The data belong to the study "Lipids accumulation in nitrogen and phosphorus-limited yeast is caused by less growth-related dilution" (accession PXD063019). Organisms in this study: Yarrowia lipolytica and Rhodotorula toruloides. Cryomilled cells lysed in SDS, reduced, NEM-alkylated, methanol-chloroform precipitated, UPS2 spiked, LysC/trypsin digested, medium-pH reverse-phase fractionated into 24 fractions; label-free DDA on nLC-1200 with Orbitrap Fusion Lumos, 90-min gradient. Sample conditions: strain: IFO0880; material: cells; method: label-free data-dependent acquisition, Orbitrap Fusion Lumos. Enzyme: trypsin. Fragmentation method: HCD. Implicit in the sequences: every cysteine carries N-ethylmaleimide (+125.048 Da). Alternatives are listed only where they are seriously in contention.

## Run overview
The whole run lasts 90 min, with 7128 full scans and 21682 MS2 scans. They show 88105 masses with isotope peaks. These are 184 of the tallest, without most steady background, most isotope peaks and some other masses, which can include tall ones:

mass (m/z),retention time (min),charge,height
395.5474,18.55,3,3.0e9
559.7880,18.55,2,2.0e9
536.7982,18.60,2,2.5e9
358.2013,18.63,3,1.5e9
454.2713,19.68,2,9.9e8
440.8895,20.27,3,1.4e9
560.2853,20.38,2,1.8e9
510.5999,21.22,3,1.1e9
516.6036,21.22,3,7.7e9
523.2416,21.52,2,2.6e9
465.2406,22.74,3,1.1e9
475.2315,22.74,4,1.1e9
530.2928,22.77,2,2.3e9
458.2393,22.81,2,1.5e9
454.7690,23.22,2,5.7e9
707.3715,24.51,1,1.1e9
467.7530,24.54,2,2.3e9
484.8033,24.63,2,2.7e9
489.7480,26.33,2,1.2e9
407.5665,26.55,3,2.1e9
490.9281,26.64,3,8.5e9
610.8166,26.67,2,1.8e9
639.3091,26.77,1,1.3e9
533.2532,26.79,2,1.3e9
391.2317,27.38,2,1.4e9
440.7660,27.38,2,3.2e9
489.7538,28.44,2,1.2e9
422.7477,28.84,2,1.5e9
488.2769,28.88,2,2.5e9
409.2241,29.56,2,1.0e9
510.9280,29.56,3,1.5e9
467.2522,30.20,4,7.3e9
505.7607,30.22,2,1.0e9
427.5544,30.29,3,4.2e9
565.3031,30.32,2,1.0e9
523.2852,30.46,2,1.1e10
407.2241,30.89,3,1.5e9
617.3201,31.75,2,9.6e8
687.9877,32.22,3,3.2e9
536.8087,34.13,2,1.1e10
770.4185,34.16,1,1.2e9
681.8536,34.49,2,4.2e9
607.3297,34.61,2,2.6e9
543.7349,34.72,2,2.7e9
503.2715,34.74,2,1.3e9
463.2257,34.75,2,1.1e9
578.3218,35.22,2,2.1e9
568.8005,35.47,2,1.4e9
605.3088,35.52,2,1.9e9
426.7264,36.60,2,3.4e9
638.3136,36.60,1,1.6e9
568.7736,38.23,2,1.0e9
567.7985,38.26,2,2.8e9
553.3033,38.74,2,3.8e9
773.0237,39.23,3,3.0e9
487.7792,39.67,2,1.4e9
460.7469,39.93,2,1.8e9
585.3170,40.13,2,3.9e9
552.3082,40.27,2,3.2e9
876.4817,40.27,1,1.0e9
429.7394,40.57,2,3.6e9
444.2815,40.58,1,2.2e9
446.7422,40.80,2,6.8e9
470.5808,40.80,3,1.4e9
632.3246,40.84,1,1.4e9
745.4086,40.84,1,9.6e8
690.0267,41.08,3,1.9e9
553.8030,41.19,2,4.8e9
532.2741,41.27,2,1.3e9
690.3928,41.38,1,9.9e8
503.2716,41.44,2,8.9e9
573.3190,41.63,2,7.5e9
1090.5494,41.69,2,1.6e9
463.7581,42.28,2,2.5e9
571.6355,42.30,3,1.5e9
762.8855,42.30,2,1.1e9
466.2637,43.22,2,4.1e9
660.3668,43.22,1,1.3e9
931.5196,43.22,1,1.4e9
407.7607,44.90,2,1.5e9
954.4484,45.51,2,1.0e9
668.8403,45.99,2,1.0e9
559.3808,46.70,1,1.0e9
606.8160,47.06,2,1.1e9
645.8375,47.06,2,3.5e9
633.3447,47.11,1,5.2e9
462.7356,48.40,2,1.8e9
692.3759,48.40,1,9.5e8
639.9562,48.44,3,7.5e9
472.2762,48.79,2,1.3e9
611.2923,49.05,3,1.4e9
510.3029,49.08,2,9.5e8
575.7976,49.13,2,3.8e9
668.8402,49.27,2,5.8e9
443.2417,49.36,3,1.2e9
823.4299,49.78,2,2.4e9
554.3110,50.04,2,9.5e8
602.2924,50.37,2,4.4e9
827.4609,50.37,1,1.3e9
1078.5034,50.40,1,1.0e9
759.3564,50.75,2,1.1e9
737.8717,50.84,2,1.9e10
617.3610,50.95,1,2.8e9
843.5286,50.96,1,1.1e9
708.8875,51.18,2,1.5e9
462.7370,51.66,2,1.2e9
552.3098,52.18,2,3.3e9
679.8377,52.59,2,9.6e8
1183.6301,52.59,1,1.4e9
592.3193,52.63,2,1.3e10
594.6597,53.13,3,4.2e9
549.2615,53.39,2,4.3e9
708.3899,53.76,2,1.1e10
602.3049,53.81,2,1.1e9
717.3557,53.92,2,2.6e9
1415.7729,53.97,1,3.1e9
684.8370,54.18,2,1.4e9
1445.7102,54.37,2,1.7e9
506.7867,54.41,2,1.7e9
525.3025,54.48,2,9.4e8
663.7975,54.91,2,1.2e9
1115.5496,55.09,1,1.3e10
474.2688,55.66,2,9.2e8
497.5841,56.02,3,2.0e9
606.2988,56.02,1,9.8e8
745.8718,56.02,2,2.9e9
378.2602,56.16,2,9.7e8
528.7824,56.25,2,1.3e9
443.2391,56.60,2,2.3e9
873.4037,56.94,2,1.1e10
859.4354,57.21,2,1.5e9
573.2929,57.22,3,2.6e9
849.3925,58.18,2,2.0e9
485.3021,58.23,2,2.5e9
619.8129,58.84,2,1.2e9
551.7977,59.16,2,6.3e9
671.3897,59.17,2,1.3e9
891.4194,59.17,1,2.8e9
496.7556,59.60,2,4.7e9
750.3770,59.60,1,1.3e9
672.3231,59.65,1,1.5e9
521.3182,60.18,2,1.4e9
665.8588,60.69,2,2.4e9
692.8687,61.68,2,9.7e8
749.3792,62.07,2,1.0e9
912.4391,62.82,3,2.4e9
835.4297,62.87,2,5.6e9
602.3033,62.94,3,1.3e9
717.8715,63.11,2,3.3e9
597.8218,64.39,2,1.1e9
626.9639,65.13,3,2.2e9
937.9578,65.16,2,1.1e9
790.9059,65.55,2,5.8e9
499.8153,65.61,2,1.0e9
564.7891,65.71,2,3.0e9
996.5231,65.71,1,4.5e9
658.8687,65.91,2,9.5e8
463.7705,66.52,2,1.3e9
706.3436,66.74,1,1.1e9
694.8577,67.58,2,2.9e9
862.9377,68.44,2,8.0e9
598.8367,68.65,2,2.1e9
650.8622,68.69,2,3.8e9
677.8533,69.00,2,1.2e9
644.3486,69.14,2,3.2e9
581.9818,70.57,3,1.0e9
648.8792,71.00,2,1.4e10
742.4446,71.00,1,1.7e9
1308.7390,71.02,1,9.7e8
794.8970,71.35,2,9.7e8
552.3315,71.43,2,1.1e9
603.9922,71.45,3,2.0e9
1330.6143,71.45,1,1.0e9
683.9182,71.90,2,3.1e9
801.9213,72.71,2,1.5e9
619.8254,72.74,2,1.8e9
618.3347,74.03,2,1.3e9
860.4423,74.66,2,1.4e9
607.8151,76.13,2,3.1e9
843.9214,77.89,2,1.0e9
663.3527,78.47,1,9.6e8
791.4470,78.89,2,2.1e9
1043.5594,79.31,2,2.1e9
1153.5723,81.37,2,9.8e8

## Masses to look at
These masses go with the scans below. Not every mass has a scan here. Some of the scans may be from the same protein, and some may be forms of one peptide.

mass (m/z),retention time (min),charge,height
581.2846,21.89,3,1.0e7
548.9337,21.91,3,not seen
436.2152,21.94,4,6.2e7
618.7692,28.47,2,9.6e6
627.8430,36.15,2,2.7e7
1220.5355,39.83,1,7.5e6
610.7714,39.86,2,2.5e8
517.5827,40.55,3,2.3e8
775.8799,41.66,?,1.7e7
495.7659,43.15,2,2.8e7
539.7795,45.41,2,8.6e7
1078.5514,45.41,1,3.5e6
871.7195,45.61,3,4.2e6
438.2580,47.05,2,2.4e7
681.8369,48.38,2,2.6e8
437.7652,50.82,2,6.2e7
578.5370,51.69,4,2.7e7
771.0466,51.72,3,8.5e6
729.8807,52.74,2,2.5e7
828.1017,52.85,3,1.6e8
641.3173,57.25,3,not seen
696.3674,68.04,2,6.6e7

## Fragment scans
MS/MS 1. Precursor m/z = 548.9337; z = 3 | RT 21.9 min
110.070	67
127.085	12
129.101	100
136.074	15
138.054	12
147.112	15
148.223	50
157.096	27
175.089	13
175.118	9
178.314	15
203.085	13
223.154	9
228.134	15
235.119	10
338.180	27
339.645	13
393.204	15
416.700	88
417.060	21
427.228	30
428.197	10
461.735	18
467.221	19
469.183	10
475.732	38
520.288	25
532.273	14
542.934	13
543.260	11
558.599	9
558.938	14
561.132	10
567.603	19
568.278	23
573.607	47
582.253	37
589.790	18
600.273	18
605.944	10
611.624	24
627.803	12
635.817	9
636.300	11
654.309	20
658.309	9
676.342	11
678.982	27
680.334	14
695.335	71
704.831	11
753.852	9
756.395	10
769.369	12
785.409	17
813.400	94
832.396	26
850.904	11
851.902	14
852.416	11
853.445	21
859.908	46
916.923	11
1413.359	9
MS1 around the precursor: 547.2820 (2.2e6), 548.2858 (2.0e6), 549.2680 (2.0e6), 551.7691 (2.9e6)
Assignment: YARPSTHHLDEYR [0.99]
Ion assignments: imm. H 110.07, imm. Y 136.07, y1 175.12, y2 338.18, y6++ 416.70, y3 467.22, b8++ 475.73, b9++ 532.27, precursor-H2O+++ 542.93, precursor-NH3+++ 543.26, y4 582.25, b10++ 589.79, y10++ 627.80, b11++ 654.31, b6 676.34, y5 695.34, a7 785.41, b7 813.40, y6 832.40

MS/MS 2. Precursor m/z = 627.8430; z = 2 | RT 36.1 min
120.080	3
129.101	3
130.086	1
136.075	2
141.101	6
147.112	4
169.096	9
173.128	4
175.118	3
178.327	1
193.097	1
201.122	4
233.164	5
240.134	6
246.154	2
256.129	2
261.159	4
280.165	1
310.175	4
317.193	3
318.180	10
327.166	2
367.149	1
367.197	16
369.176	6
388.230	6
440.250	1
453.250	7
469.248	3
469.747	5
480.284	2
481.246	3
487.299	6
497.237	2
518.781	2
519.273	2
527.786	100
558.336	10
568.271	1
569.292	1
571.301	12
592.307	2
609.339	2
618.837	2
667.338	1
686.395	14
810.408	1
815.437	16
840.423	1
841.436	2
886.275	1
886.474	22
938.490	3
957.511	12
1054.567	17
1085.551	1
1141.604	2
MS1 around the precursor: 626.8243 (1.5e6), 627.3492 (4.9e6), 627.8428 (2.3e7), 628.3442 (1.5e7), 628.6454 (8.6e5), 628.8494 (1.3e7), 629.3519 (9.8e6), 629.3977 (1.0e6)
Assignment: ISPAAQ[Deamidated]QAVAAAR [0.99]
Ion assignments: internal PA-CO 141.10, internal PA 169.10, a2 173.13, y1 175.12, b2 201.12, internal PAA 240.13, y2 246.15, internal SPA 256.13, b3-H2O 280.17, y3 317.19, internal SPAA 327.17, internal PAAQ[Deamidated] 369.18, y4 388.23, b5 440.25, y5 487.30, internal PAAQ[Deamidated]Q 497.24, y11-NH3++ 519.27, y11++ 527.79, y6 558.34, internal PAAQ[Deamidated]QA 568.27, b6 569.29, y12++ 571.30, precursor-H2O++ 618.84, y7 686.40, y8 815.44, y9 886.47, b10 938.49, y10 957.51, y11 1054.57, y12 1141.60

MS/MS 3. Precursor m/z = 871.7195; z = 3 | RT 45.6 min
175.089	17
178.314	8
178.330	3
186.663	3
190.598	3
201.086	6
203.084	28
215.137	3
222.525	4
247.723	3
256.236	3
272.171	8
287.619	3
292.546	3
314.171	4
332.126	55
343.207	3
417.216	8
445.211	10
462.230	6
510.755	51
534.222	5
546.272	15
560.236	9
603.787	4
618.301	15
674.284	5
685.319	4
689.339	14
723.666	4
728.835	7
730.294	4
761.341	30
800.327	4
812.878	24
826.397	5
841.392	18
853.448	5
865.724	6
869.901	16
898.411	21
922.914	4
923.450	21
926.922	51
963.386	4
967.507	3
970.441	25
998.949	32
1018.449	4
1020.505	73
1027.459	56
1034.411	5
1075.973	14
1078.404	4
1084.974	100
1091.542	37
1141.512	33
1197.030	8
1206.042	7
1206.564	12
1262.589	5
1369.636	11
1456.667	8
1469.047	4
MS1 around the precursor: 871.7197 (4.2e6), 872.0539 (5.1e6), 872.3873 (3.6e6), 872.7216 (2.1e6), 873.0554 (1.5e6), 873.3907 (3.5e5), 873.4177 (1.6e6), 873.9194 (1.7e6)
Assignment: MAELN[Deamidated]GGSGGGGPASYDAPPHAGMSAPR [0.99]
Ion assignments: a2 175.09, internal AE 201.09, b2 203.08, y2 272.17, internal AEL 314.17, b3 332.13, y3 343.21, a4 417.22, b4 445.21, y9++ 462.23, y10++ 510.76, internal PASYD 534.22, y11++ 546.27, b5 560.24, y12++ 603.79, y6 618.30, b7 674.28, y13++ 685.32, y7 689.34, y14++ 728.84, y25+++ 761.34, b9-H2O 800.33, y16++ 812.88, y8 826.40, y17++ 841.39, precursor-H2O+++ 865.72, y18++ 869.90, y19++ 898.41, y9 923.45, y20++ 926.92, y21++ 970.44, y22++ 998.95, y23-H2O++ 1018.45, y10 1020.51, y23++ 1027.46, y24-H2O++ 1075.97, y24++ 1084.97, y11 1091.54, y25++ 1141.51, y26-H2O++ 1197.03, y26++ 1206.04, y12 1206.56, y13 1369.64, y14 1456.67

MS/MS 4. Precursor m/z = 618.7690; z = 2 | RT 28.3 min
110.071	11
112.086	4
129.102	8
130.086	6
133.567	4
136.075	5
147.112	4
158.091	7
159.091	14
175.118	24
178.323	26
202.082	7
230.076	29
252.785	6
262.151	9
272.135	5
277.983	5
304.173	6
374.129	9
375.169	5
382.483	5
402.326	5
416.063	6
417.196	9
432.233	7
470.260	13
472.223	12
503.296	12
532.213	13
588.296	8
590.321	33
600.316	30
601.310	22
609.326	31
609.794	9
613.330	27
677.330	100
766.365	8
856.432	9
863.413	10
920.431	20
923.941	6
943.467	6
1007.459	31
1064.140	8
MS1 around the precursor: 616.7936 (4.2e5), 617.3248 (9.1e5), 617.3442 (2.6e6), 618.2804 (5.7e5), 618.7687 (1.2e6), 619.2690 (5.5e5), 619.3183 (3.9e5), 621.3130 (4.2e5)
Assignment: NDSGWPM[Oxidation]ANTK [0.95]
Ion assignments: y1-H2O 129.10, y1-NH3 130.09, y1 147.11, imm. W 159.09, a2 202.08, b2 230.08, b4 374.13, y6-CH4SO 613.33, y6 677.33, y8-CH4SO 856.43, y7 863.41, y8 920.43, y9-CH4SO 943.47, y9 1007.46

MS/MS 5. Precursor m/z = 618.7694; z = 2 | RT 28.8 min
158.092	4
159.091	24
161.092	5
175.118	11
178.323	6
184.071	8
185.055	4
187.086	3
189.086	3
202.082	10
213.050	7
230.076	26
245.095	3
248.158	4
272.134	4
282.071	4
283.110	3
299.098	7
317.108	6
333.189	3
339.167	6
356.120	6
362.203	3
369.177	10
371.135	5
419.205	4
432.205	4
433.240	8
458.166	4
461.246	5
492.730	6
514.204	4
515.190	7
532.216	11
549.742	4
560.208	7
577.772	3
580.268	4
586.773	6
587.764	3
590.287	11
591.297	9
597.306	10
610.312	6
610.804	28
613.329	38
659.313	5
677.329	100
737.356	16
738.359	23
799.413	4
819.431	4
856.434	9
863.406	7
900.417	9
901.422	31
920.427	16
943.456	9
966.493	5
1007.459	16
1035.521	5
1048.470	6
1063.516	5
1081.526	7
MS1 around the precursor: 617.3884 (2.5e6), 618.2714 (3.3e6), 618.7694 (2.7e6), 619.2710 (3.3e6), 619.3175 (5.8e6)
Same precursor as scan 4 and at about the same time. The peaks in common include scan 4's b2, y6, y7, y8 and y9.
Assignment: NDSGWPM[Oxidation]ANTK [0.98]
Ion assignments: imm. W 159.09, a2 202.08, b2-NH3 213.05, b2 230.08, internal PM[Oxidation] 245.10, y2 248.16, b3-H2O 299.10, b3 317.11, y6++ 339.17, b4-H2O 356.12, y3 362.20, y7++ 432.21, y4 433.24, a5 532.22, b5 560.21, y6-CH4SO 613.33, y6-H2O 659.31, y6 677.33, y7-CH4SO 799.41, y8-CH4SO 856.43, y7 863.41, y8 920.43, y9-CH4SO 943.46, y9 1007.46

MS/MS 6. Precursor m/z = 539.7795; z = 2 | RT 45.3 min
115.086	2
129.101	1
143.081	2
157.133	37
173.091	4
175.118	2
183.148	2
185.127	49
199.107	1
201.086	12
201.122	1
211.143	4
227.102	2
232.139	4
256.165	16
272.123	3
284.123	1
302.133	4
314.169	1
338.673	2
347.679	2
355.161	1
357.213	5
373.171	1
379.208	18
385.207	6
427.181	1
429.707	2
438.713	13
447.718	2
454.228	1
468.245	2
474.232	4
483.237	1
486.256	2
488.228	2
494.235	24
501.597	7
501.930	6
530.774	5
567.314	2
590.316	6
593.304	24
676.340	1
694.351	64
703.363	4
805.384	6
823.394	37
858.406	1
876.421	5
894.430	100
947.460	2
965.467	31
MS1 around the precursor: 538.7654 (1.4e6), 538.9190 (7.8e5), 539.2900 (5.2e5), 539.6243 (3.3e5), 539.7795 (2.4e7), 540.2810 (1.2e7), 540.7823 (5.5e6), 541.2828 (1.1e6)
Assignment: LAAETVDFGR [0.99]
Ion assignments: internal AA-CO 115.09, internal AA 143.08, a2 157.13, internal AE-CO 173.09, y1 175.12, b2 185.13, internal AE 201.09, internal TV 201.12, y2 232.14, b3 256.17, internal AAE 272.12, internal AET-H2O 284.12, internal AET 302.13, y6-H2O++ 338.67, y6++ 347.68, a4 357.21, internal AAET 373.17, y3 379.21, b4 385.21, y8-H2O++ 438.71, y8++ 447.72, b5-H2O 468.25, y9-H2O++ 474.23, y9++ 483.24, b5 486.26, y4 494.24, precursor-H2O++ 530.77, b6-H2O 567.31, y5 593.30, y6-H2O 676.34, y6 694.35, y7-H2O 805.38, y7 823.39, y8-H2O 876.42, y8 894.43, y9-H2O 947.46, y9 965.47

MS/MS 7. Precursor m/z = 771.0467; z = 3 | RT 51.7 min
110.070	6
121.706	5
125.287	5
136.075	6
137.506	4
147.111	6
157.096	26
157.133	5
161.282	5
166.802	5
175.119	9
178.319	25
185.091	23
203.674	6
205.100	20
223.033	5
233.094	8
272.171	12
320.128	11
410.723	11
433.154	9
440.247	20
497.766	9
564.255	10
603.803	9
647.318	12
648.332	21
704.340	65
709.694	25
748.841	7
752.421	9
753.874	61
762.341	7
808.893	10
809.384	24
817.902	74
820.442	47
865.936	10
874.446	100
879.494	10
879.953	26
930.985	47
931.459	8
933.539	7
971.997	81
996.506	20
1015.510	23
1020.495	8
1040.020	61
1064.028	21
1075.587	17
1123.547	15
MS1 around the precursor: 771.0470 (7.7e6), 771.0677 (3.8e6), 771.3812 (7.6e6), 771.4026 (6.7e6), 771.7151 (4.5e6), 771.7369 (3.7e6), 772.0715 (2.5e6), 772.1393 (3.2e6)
Assignment: TMSMLLQVNSPDDTRPHAAAR [0.99]
Ion assignments: imm. H 110.07, internal SP-CO 157.10, y1 175.12, internal SP 185.09, a2 205.10, b2 233.09, b3 320.13, b4-H2O 433.15, y8++ 440.25, y9++ 497.77, b5 564.26, y11++ 603.80, y12++ 647.32, y13++ 704.34, y14++ 753.87, y15-H2O++ 808.89, y15-NH3++ 809.38, y15++ 817.90, y16-NH3++ 865.94, y16++ 874.45, y8 879.49, y17++ 930.99, y18++ 996.51, y19++ 1040.02

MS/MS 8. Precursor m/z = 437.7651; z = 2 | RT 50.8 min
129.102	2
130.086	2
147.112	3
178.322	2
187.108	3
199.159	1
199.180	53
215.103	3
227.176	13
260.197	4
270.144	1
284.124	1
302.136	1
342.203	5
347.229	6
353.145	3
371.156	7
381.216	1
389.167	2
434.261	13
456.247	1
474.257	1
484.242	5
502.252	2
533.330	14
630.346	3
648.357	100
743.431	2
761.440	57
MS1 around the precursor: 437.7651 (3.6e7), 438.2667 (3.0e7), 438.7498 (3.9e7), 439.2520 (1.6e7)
Assignment: ILDVSSLK [0.90] or ILDVSSIK [0.05]
Ion assignments, assuming the first: y1-H2O 129.10, y1-NH3 130.09, y1 147.11, internal VS 187.11, a2 199.18, internal DV 215.10, b2 227.18, y2 260.20, internal DVS-H2O 284.12, internal DVS 302.14, b3 342.20, y3 347.23, internal DVSS 389.17, y4 434.26, y5 533.33, y6-H2O 630.35, y6 648.36, y7-H2O 743.43, y7 761.44

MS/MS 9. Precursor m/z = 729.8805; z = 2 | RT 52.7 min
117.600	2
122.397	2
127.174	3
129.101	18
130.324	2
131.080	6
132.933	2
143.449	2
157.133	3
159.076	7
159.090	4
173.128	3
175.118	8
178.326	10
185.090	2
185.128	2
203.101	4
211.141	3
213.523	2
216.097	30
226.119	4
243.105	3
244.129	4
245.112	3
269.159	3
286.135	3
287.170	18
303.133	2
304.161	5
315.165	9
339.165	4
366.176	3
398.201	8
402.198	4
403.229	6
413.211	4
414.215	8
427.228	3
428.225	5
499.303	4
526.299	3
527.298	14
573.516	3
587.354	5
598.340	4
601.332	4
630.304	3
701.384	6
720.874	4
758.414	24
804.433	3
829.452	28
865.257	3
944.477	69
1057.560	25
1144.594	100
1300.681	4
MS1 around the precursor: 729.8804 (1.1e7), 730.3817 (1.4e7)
Assignment: unidentified

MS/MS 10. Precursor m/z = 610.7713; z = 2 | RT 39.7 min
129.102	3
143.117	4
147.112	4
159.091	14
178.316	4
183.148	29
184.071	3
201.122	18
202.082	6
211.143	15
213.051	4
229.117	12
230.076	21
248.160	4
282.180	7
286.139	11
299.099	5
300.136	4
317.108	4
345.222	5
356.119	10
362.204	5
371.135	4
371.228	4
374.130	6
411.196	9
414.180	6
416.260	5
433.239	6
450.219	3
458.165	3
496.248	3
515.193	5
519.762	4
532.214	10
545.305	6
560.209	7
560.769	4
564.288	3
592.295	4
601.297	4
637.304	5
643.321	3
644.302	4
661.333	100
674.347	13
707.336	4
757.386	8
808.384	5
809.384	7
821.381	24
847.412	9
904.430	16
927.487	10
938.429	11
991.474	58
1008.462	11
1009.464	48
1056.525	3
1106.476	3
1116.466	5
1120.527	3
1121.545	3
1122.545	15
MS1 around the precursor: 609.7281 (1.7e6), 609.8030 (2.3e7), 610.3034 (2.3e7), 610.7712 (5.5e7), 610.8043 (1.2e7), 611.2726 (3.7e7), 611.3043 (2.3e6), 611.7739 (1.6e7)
Relative to scan 4, the neutral mass is about 16.00 Da lighter. Recurring here: that scan's b2, b4 and y1. Moved by the same mass: that scan's y6 to 661.33, y7 to 847.41, y8 to 904.43.
Assignment: NDSGWPMANTK [0.99]
Ion assignments: y1-H2O 129.10, y1 147.11, imm. W 159.09, a2 202.08, b2-NH3 213.05, b2 230.08, y2 248.16, b3-H2O 299.10, internal PMA 300.14, b3 317.11, b4-H2O 356.12, y3 362.20, b4 374.13, internal PMAN 414.18, y4 433.24, a5 532.21, b5 560.21, y6-H2O 643.32, y6-NH3 644.30, y6 661.33, y7 847.41, y8 904.43

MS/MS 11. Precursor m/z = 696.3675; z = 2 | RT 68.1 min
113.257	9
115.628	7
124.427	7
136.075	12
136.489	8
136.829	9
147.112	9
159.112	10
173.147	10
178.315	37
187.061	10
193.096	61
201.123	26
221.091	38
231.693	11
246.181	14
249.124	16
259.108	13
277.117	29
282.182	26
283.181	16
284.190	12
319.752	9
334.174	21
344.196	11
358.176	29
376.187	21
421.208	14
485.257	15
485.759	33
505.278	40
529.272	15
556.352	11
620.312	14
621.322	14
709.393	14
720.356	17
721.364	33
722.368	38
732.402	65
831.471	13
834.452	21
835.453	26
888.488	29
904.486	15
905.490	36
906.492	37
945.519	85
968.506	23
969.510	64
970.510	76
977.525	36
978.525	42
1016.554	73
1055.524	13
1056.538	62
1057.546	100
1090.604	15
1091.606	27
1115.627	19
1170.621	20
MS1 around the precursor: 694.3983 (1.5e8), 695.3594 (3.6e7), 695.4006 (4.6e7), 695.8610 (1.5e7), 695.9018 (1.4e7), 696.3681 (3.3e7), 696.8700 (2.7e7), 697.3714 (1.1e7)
Assignment: EFVAGGVGGLPNFK [0.99]
Ion assignments: y1 147.11, a2 249.12, b2-H2O 259.11, b2 277.12, b3-H2O 358.18, b3 376.19, y4 505.28, y7 732.40, y8 831.47, y9 888.49, y10 945.52, y11 1016.55, y12 1115.63

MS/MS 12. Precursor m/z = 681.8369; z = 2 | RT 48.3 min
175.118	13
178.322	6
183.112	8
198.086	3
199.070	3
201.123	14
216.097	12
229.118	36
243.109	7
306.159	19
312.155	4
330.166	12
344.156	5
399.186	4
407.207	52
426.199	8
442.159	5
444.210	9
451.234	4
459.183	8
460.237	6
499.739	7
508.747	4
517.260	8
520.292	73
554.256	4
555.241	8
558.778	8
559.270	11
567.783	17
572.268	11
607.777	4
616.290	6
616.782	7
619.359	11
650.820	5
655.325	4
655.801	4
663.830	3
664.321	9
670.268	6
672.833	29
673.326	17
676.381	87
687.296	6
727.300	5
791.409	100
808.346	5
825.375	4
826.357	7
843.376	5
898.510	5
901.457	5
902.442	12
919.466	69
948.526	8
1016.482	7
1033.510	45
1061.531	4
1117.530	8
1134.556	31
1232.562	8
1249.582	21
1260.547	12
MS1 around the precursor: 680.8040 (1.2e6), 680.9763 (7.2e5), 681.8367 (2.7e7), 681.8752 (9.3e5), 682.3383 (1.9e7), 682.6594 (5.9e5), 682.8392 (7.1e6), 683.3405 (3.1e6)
Assignment: LDTNQDGVLTMR [0.99]
Ion assignments: y1 175.12, internal TN-H2O 198.09, a2 201.12, internal TN 216.10, b2 229.12, internal NQ 243.11, y2 306.16, b3-H2O 312.16, b3 330.17, internal TNQ 344.16, y3 407.21, b4-H2O 426.20, b4 444.21, y8-H2O++ 451.23, internal DTNQ 459.18, y8++ 460.24, y9-NH3++ 508.75, y9++ 517.26, y4 520.29, b5-H2O 554.26, b5-NH3 555.24, y10-H2O++ 558.78, y10-NH3++ 559.27, y10++ 567.78, b5 572.27, y11-H2O++ 616.29, y11-NH3++ 616.78, y5 619.36, b6-NH3 670.27, precursor-H2O++ 672.83, precursor-NH3++ 673.33, y6 676.38, b6 687.30, y7 791.41, b8-H2O 825.38, b8-NH3 826.36, y8-H2O 901.46, y8-NH3 902.44, y8 919.47, y9-NH3 1016.48, y9 1033.51, y10-NH3 1117.53, y10 1134.56, y11-NH3 1232.56, y11 1249.58

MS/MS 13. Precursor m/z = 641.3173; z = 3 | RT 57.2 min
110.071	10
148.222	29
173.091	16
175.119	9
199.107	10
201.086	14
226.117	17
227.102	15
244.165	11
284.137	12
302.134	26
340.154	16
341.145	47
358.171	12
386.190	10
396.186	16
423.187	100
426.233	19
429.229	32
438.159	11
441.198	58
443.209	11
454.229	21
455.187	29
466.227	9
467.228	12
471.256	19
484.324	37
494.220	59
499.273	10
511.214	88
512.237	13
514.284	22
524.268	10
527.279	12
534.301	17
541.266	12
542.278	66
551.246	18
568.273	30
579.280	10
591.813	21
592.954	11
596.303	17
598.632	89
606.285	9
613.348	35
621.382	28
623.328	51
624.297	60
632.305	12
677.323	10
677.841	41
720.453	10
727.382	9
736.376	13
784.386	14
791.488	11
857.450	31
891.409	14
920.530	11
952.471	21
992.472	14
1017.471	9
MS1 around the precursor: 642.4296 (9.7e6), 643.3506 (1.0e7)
Assignment: GAPENVGDDFEAVHPVIR [0.99]
Ion assignments: imm. H 110.07, y1 175.12, b3 226.12, y4 484.32, y9++ 534.30, b6-NH3 551.25, b6 568.27, y10++ 591.81, y16+++ 598.63, y5 621.38, y12++ 677.84, y6 720.45, y13++ 727.38, y14++ 784.39, y7 791.49, y8 920.53

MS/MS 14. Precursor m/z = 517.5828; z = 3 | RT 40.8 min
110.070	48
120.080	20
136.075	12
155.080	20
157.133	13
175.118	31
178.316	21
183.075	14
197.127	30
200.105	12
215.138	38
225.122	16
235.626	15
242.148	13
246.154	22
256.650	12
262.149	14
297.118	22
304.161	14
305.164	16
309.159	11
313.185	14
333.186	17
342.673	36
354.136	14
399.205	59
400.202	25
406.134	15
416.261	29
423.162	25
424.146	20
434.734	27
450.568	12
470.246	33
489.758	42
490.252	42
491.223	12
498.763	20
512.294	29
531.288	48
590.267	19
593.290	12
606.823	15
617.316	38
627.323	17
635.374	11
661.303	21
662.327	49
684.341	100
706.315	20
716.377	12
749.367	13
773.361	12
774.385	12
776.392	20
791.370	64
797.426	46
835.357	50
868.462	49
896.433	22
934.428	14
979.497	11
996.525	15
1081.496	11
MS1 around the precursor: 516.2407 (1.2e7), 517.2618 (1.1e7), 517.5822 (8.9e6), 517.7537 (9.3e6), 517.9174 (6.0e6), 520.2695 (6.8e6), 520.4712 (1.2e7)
Assignment: REDFTGEVFHSAR [0.99]
Ion assignments: imm. H 110.07, imm. F 120.08, y1 175.12, y4++ 235.63, y2 246.15, y5++ 309.16, y3 333.19, y4 470.25, y5 617.32, b6 706.32, y6 716.38, b7 835.36, b8 934.43, b9 1081.50

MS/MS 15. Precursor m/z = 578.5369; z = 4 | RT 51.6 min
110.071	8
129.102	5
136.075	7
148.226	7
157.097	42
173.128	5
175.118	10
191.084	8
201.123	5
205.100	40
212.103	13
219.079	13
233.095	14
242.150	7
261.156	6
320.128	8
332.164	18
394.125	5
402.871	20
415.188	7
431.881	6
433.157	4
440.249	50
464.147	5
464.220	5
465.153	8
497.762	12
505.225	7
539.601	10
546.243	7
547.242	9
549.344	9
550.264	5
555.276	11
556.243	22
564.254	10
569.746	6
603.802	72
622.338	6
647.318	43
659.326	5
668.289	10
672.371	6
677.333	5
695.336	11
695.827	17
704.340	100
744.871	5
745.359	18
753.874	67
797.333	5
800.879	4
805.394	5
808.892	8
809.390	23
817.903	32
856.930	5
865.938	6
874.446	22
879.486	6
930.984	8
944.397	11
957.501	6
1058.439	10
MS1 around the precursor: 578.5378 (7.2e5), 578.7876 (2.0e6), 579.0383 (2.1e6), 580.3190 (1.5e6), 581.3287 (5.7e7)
The same neutral mass as scan 7, at another charge and at about the same time. Shared peaks include scan 7's y9++, y11++, y12++, y13++, y14++, y15++, y16++ and y17++.
Assignment: TMSMLLQVNSPDDTRPHAAAR [0.99]
Ion assignments: imm. H 110.07, y1 175.12, internal MS-CO 191.08, a2 205.10, internal MS 219.08, b2 233.10, internal LQ 242.15, b3 320.13, internal SML 332.16, y11+++ 402.87, y12+++ 431.88, b4-H2O 433.16, y8++ 440.25, y9++ 497.76, b5-H2O 546.24, y10++ 555.28, b5 564.25, y11++ 603.80, y6 622.34, y12++ 647.32, b6-H2O 659.33, b6 677.33, y13-H2O++ 695.34, y13-NH3++ 695.83, y13++ 704.34, y14-H2O++ 744.87, y14-NH3++ 745.36, y14++ 753.87, b7 805.39, y15-H2O++ 808.89, y15-NH3++ 809.39, y15++ 817.90, y16-NH3++ 865.94, y16++ 874.45, y8 879.49, y17++ 930.98

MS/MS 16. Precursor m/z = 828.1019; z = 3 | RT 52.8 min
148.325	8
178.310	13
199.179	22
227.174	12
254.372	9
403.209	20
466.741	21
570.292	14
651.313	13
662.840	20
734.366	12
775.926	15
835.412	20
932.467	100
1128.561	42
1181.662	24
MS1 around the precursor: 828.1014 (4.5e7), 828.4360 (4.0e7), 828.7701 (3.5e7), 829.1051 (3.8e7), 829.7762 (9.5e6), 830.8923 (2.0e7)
Assignment: LLPAPHPSPTLGPSNAPTSGGADLSK [0.60]
Ion assignments: a2 199.18, b2 227.17, internal PAPH 403.21, y10++ 466.74, y14++ 651.31, y8 734.37, b16++ 775.93, y9 835.41, y10 932.47, y24++ 1128.56, b12 1181.66

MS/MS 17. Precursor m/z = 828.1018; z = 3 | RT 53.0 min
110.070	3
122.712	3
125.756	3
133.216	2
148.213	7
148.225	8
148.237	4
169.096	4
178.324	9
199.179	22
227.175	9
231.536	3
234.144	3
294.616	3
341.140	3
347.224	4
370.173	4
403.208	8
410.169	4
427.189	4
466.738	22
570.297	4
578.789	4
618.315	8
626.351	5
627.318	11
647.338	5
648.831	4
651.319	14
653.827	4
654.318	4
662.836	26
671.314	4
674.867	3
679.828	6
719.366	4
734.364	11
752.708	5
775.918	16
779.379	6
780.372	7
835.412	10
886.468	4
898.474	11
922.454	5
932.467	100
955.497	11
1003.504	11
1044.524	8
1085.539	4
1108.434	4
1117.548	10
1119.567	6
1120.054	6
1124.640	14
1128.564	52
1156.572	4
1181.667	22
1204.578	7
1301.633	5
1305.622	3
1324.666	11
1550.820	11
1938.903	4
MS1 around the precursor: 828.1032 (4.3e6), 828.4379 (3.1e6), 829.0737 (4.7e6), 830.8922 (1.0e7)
Assignment: LLPAPHPSPTLGPSNAPTSGGADLSK [0.99]
Ion assignments: imm. H 110.07, internal PA 169.10, a2 199.18, b2 227.18, y2 234.14, y3 347.22, internal PSNA 370.17, internal PAPH 403.21, y10++ 466.74, y7 647.34, y14++ 651.32, y15-NH3++ 671.31, y15++ 679.83, y8 734.36, y24+++ 752.71, b16++ 775.92, y9 835.41, y10 932.47, y11 1003.50, y22++ 1044.52, y12 1117.55, y24-H2O++ 1119.57, y24-NH3++ 1120.05, b11 1124.64, y24++ 1128.56, b12 1181.67, y13 1204.58, y14 1301.63, b16 1550.82

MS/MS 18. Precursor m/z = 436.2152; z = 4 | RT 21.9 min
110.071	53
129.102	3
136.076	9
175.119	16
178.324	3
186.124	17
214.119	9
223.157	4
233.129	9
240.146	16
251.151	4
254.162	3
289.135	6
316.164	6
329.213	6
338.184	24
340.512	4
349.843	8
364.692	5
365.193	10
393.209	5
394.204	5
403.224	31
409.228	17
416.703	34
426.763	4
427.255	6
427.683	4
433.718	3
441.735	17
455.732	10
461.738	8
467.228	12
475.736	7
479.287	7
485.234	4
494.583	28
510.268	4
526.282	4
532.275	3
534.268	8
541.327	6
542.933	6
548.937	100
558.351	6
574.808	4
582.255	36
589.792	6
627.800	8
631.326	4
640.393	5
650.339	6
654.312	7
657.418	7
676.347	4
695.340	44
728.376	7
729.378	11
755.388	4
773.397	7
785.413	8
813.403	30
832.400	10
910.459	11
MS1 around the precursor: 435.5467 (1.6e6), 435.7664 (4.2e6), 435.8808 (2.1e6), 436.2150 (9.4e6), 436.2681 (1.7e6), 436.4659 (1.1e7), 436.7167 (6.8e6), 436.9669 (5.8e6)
Against scan 1, the neutral mass is about 97.05 Da heavier. Recurring here: scan 1's y1, y2, y3, y4, y5, y6, y6++ and y10++. Shifted by that mass: scan 1's b6 to 773.40 (b7 here), b7 to 910.46 (b8 here).
Assignment: PYARPSTHHLDEYR [0.99]
Ion assignments: imm. H 110.07, imm. Y 136.08, y1 175.12, internal HL-CO 223.16, a2 233.13, internal HL 251.15, internal RP 254.16, y2 338.18, b9+++ 349.84, y6++ 416.70, b8++ 455.73, y3 467.23, y7++ 485.23, y12+++ 494.58, y13+++ 548.94, y4 582.26, y10++ 627.80, y5 695.34, b7-H2O 755.39, b7 773.40, y6 832.40, b8 910.46

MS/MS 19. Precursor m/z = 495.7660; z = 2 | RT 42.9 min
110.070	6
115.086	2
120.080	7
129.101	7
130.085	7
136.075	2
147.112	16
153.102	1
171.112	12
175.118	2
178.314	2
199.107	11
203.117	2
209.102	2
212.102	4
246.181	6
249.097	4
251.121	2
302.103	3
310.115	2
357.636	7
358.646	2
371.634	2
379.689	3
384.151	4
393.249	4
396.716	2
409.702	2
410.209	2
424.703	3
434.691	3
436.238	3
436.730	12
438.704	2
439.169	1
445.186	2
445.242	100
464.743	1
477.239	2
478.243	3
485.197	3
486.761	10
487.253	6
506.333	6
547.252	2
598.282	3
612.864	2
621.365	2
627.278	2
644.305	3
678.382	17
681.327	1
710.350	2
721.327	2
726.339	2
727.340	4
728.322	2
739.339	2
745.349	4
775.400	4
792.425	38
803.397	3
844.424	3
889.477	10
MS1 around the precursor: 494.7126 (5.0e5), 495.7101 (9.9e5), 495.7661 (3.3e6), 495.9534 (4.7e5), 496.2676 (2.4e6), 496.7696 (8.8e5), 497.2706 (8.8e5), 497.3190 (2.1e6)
Assignment: TPNGDLFVK [0.99]
Ion assignments: imm. F 120.08, y1-H2O 129.10, y1-NH3 130.09, y1 147.11, a2 171.11, b2 199.11, internal PN 212.10, y2 246.18, internal PNGD 384.15, y3 393.25, y7++ 396.72, y8-H2O++ 436.24, y8-NH3++ 436.73, y8++ 445.24, b5 485.20, precursor-H2O++ 486.76, precursor-NH3++ 487.25, y4 506.33, b6 598.28, y5 621.37, internal PNGDLF 644.31, y6 678.38, b7-H2O 727.34, b7-NH3 728.32, b7 745.35, y7-NH3 775.40, y7 792.43, b8 844.42, y8 889.48

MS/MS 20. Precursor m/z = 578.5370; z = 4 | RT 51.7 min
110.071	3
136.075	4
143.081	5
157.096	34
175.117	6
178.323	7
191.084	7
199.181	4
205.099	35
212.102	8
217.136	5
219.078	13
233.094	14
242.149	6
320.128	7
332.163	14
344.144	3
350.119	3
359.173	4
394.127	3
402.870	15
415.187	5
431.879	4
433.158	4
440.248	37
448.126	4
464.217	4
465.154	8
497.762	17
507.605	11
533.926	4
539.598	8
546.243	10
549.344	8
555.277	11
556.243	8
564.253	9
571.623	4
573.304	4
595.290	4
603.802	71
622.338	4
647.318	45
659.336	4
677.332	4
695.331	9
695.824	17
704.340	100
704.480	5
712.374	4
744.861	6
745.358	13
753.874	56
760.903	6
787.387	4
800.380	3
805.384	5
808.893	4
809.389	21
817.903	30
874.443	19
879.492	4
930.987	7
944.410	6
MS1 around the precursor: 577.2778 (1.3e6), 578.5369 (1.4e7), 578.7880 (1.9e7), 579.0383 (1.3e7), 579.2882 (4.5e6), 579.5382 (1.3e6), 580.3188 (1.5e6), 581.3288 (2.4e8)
The same precursor as scan 15 and at about the same time. The peaks in common include scan 15's y11+++, y12++, y12+++, y13++, y14++, y15++, y16++ and y17++.
Assignment: TMSMLLQVNSPDDTRPHAAAR [0.99]
Ion assignments: imm. H 110.07, internal AA 143.08, y1 175.12, internal MS-CO 191.08, a2 205.10, internal MS 219.08, b2 233.09, internal LQ 242.15, b3 320.13, internal SML 332.16, internal MSM 350.12, y11+++ 402.87, y12+++ 431.88, b4-H2O 433.16, y8++ 440.25, y9++ 497.76, b5-H2O 546.24, y10++ 555.28, b5 564.25, y11-NH3++ 595.29, y11++ 603.80, y6 622.34, y12++ 647.32, b6 677.33, y13-H2O++ 695.33, y13-NH3++ 695.82, y13++ 704.34, y14-H2O++ 744.86, y14-NH3++ 745.36, y14++ 753.87, b7-H2O 787.39, y15-H2O++ 808.89, y15-NH3++ 809.39, y15++ 817.90, y16++ 874.44, y8 879.49, y17++ 930.99

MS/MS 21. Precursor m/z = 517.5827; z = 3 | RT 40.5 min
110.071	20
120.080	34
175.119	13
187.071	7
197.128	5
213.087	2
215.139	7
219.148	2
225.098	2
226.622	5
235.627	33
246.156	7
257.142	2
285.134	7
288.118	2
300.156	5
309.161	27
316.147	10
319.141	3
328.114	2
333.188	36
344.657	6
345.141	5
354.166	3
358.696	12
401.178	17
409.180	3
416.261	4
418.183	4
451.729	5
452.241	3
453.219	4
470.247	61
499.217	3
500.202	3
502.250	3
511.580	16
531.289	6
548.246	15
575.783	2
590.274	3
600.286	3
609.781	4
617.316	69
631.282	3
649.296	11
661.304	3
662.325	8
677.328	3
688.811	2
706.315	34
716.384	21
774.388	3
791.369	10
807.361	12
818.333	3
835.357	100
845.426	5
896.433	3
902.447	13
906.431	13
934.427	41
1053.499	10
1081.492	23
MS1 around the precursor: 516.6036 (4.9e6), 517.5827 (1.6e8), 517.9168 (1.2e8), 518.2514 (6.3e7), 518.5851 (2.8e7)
The same precursor as scan 14 and at about the same time. The peaks in common include that scan's y1, y2, y3, y4, y4++, y5, y5++ and y6.
Assignment: REDFTGEVFHSAR [0.99]
Ion assignments: imm. H 110.07, imm. F 120.08, y1 175.12, internal GE 187.07, internal HS 225.10, y4-H2O++ 226.62, y4++ 235.63, y2 246.16, internal FH-CO 257.14, internal FH 285.13, internal TGE 288.12, y5-H2O++ 300.16, y5++ 309.16, b5-H2O++ 316.15, y3 333.19, b6-H2O++ 344.66, y6++ 358.70, b3 401.18, b7-H2O++ 409.18, b7++ 418.18, y8++ 451.73, y4-H2O 452.24, y4-NH3 453.22, y4 470.25, y9++ 502.25, precursor-H2O+++ 511.58, b4 548.25, y10++ 575.78, y5-NH3 600.29, b10++ 609.78, y5 617.32, b5-H2O 631.28, b5 649.30, b12++ 688.81, b6 706.32, y6 716.38, a7 807.36, b7-NH3 818.33, b7 835.36, y7 845.43, y8 902.45, a8 906.43, b8 934.43, a9 1053.50, b9 1081.49

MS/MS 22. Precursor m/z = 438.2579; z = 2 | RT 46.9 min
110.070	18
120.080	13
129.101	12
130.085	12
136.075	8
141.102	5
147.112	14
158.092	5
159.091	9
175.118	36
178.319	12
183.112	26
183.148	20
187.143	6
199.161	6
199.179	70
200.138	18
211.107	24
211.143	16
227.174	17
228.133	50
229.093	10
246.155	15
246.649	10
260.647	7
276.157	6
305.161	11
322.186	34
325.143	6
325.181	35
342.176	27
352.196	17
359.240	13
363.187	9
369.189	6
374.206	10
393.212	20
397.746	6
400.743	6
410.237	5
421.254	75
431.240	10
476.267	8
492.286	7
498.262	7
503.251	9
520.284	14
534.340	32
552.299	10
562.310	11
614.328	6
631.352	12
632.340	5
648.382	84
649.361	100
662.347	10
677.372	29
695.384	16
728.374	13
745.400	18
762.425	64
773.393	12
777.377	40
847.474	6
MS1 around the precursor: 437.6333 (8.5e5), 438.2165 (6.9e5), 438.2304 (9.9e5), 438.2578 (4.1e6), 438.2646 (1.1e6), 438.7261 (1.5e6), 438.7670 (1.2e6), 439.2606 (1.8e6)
Assignment: LNNIVFR [0.98]
Ion assignments: imm. F 120.08, y1-NH3 158.09, y1 175.12, a2 200.14, b2-NH3 211.11, b2 228.13, internal NN 229.09, y2-NH3 305.16, y2 322.19, b3 342.18, y3 421.25, y4 534.34, y5-NH3 631.35, y5 648.38, y6-NH3 745.40, y6 762.43

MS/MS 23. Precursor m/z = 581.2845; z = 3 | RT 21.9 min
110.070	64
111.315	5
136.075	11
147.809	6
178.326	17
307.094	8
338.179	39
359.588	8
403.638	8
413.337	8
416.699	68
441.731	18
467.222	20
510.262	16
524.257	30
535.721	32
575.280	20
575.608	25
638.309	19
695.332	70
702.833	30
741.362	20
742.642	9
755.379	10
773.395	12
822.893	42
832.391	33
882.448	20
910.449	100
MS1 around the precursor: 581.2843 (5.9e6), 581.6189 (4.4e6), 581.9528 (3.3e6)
Same neutral mass as scan 18, in a different charge state and at about the same time. Shared peaks include scan 18's b7, b8, y2, y3, y5, y6 and y6++.
Assignment: PYARPSTHHLDEYR [0.99]
Ion assignments: imm. H 110.07, imm. Y 136.08, y2 338.18, y6++ 416.70, y3 467.22, b9++ 524.26, precursor-H2O+++ 575.28, precursor-NH3+++ 575.61, b11++ 638.31, y5 695.33, b12++ 702.83, y12++ 741.36, b7-H2O 755.38, b7 773.40, y13++ 822.89, y6 832.39, a8 882.45, b8 910.45

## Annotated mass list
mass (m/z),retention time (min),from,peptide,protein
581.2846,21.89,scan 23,PYARPSTHHLDEYR,Putative TfdA family taurine dioxygenase (A0A0K3CV70)
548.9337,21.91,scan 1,YARPSTHHLDEYR,Putative TfdA family taurine dioxygenase (A0A0K3CV70)
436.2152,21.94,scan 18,PYARPSTHHLDEYR,Putative TfdA family taurine dioxygenase (A0A0K3CV70)
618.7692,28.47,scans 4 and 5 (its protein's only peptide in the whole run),NDSGWPM[Oxidation]ANTK,Homoserine dehydrogenase (A0A0K3CD65) (rests on one peptide)
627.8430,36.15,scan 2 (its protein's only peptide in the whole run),ISPAAQ[Deamidated]QAVAAAR,40S ribosomal protein S26 (A0A0K3CG32) (rests on one peptide)
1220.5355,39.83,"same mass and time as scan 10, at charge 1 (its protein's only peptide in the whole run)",NDSGWPMANTK,Homoserine dehydrogenase (A0A0K3CD65) (rests on one peptide)
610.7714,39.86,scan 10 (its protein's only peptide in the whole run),NDSGWPMANTK,Homoserine dehydrogenase (A0A0K3CD65) (rests on one peptide)
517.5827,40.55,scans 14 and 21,REDFTGEVFHSAR,RHTO0S11e04676g1_1 (A0A061B8S2)
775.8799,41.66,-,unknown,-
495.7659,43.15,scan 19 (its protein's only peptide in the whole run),TPNGDLFVK,DNA polymerase (A0A0K3CJM7) (rests on one peptide)
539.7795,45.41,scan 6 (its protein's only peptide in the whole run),LAAETVDFGR,RHTO0S06e11320g1_1 (A0A061B3I4) (rests on one peptide)
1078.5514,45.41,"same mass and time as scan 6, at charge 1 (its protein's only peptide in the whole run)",LAAETVDFGR,RHTO0S06e11320g1_1 (A0A061B3I4) (rests on one peptide)
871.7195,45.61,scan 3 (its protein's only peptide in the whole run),MAELN[Deamidated]GGSGGGGPASYDAPPHAGMSAPR,ATP-dependent RNA helicase (A0A0K3CPZ5) (rests on one peptide)
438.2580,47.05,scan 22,LNNIVFR,RHTO0S11e04676g1_1 (A0A061B8S2)
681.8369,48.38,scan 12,LDTNQDGVLTMR,BY PROTMAP: gi|472588430|gb|EMS25902.1| secretory pathway protein Ssp120 [Rhodosporidium toruloides NP11] gi|647396222|emb|CDR38246.1| RHTO0S03e06678g1_1 [Rhodosporidium toruloides] (A0A0K3C7X5)
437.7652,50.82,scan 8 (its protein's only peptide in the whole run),ILDVSSLK,Ribonuclease H-like domain-containing protein (A0A2T0AGK9) (rests on one peptide)
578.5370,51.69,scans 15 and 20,TMSMLLQVNSPDDTRPHAAAR,Proteophosphoglycan ppg4 (A0A2S9ZZ68)
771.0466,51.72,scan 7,TMSMLLQVNSPDDTRPHAAAR,Proteophosphoglycan ppg4 (A0A2S9ZZ68)
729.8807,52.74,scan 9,unknown,-
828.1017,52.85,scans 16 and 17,LLPAPHPSPTLGPSNAPTSGGADLSK,Proteophosphoglycan ppg4 (A0A2S9ZZ68)
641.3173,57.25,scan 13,GAPENVGDDFEAVHPVIR,Putative TfdA family taurine dioxygenase (A0A0K3CV70)
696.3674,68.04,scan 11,EFVAGGVGGLPNFK,BY PROTMAP: gi|472588430|gb|EMS25902.1| secretory pathway protein Ssp120 [Rhodosporidium toruloides NP11] gi|647396222|emb|CDR38246.1| RHTO0S03e06678g1_1 [Rhodosporidium toruloides] (A0A0K3C7X5)

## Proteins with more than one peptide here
- Scans 1, 13, 18 and 23: 3 peptides of Putative TfdA family taurine dioxygenase (FGENESH: predicted gene_16.78, A0A0K3CV70). These scans cover residues 61-74 and 274-291 of its 398 residues.
- Scans 7, 15, 17 and 20: 2 peptides of Proteophosphoglycan ppg4 (AAT19DRAFT_10590, A0A2S9ZZ68). These scans cover residues 168-193 and 906-926 of its 1158 residues. Scan 16 may belong here too.
- Scans 11 and 12: 2 peptides of BY PROTMAP: gi|472588430|gb|EMS25902.1| secretory pathway protein Ssp120 [Rhodosporidium toruloides NP11] gi|647396222|emb|CDR38246.1| RHTO0S03e06678g1_1 [Rhodosporidium toruloides] (FGENESH: predicted gene_1.593, A0A0K3C7X5). These scans cover residues 109-134 of its 367 residues.
- Scans 14, 21 and 22: 2 peptides of RHTO0S11e04676g1_1 (RHTO0S_11e04676g, A0A061B8S2). These scans cover residues 118-124 and 176-188 of its 539 residues.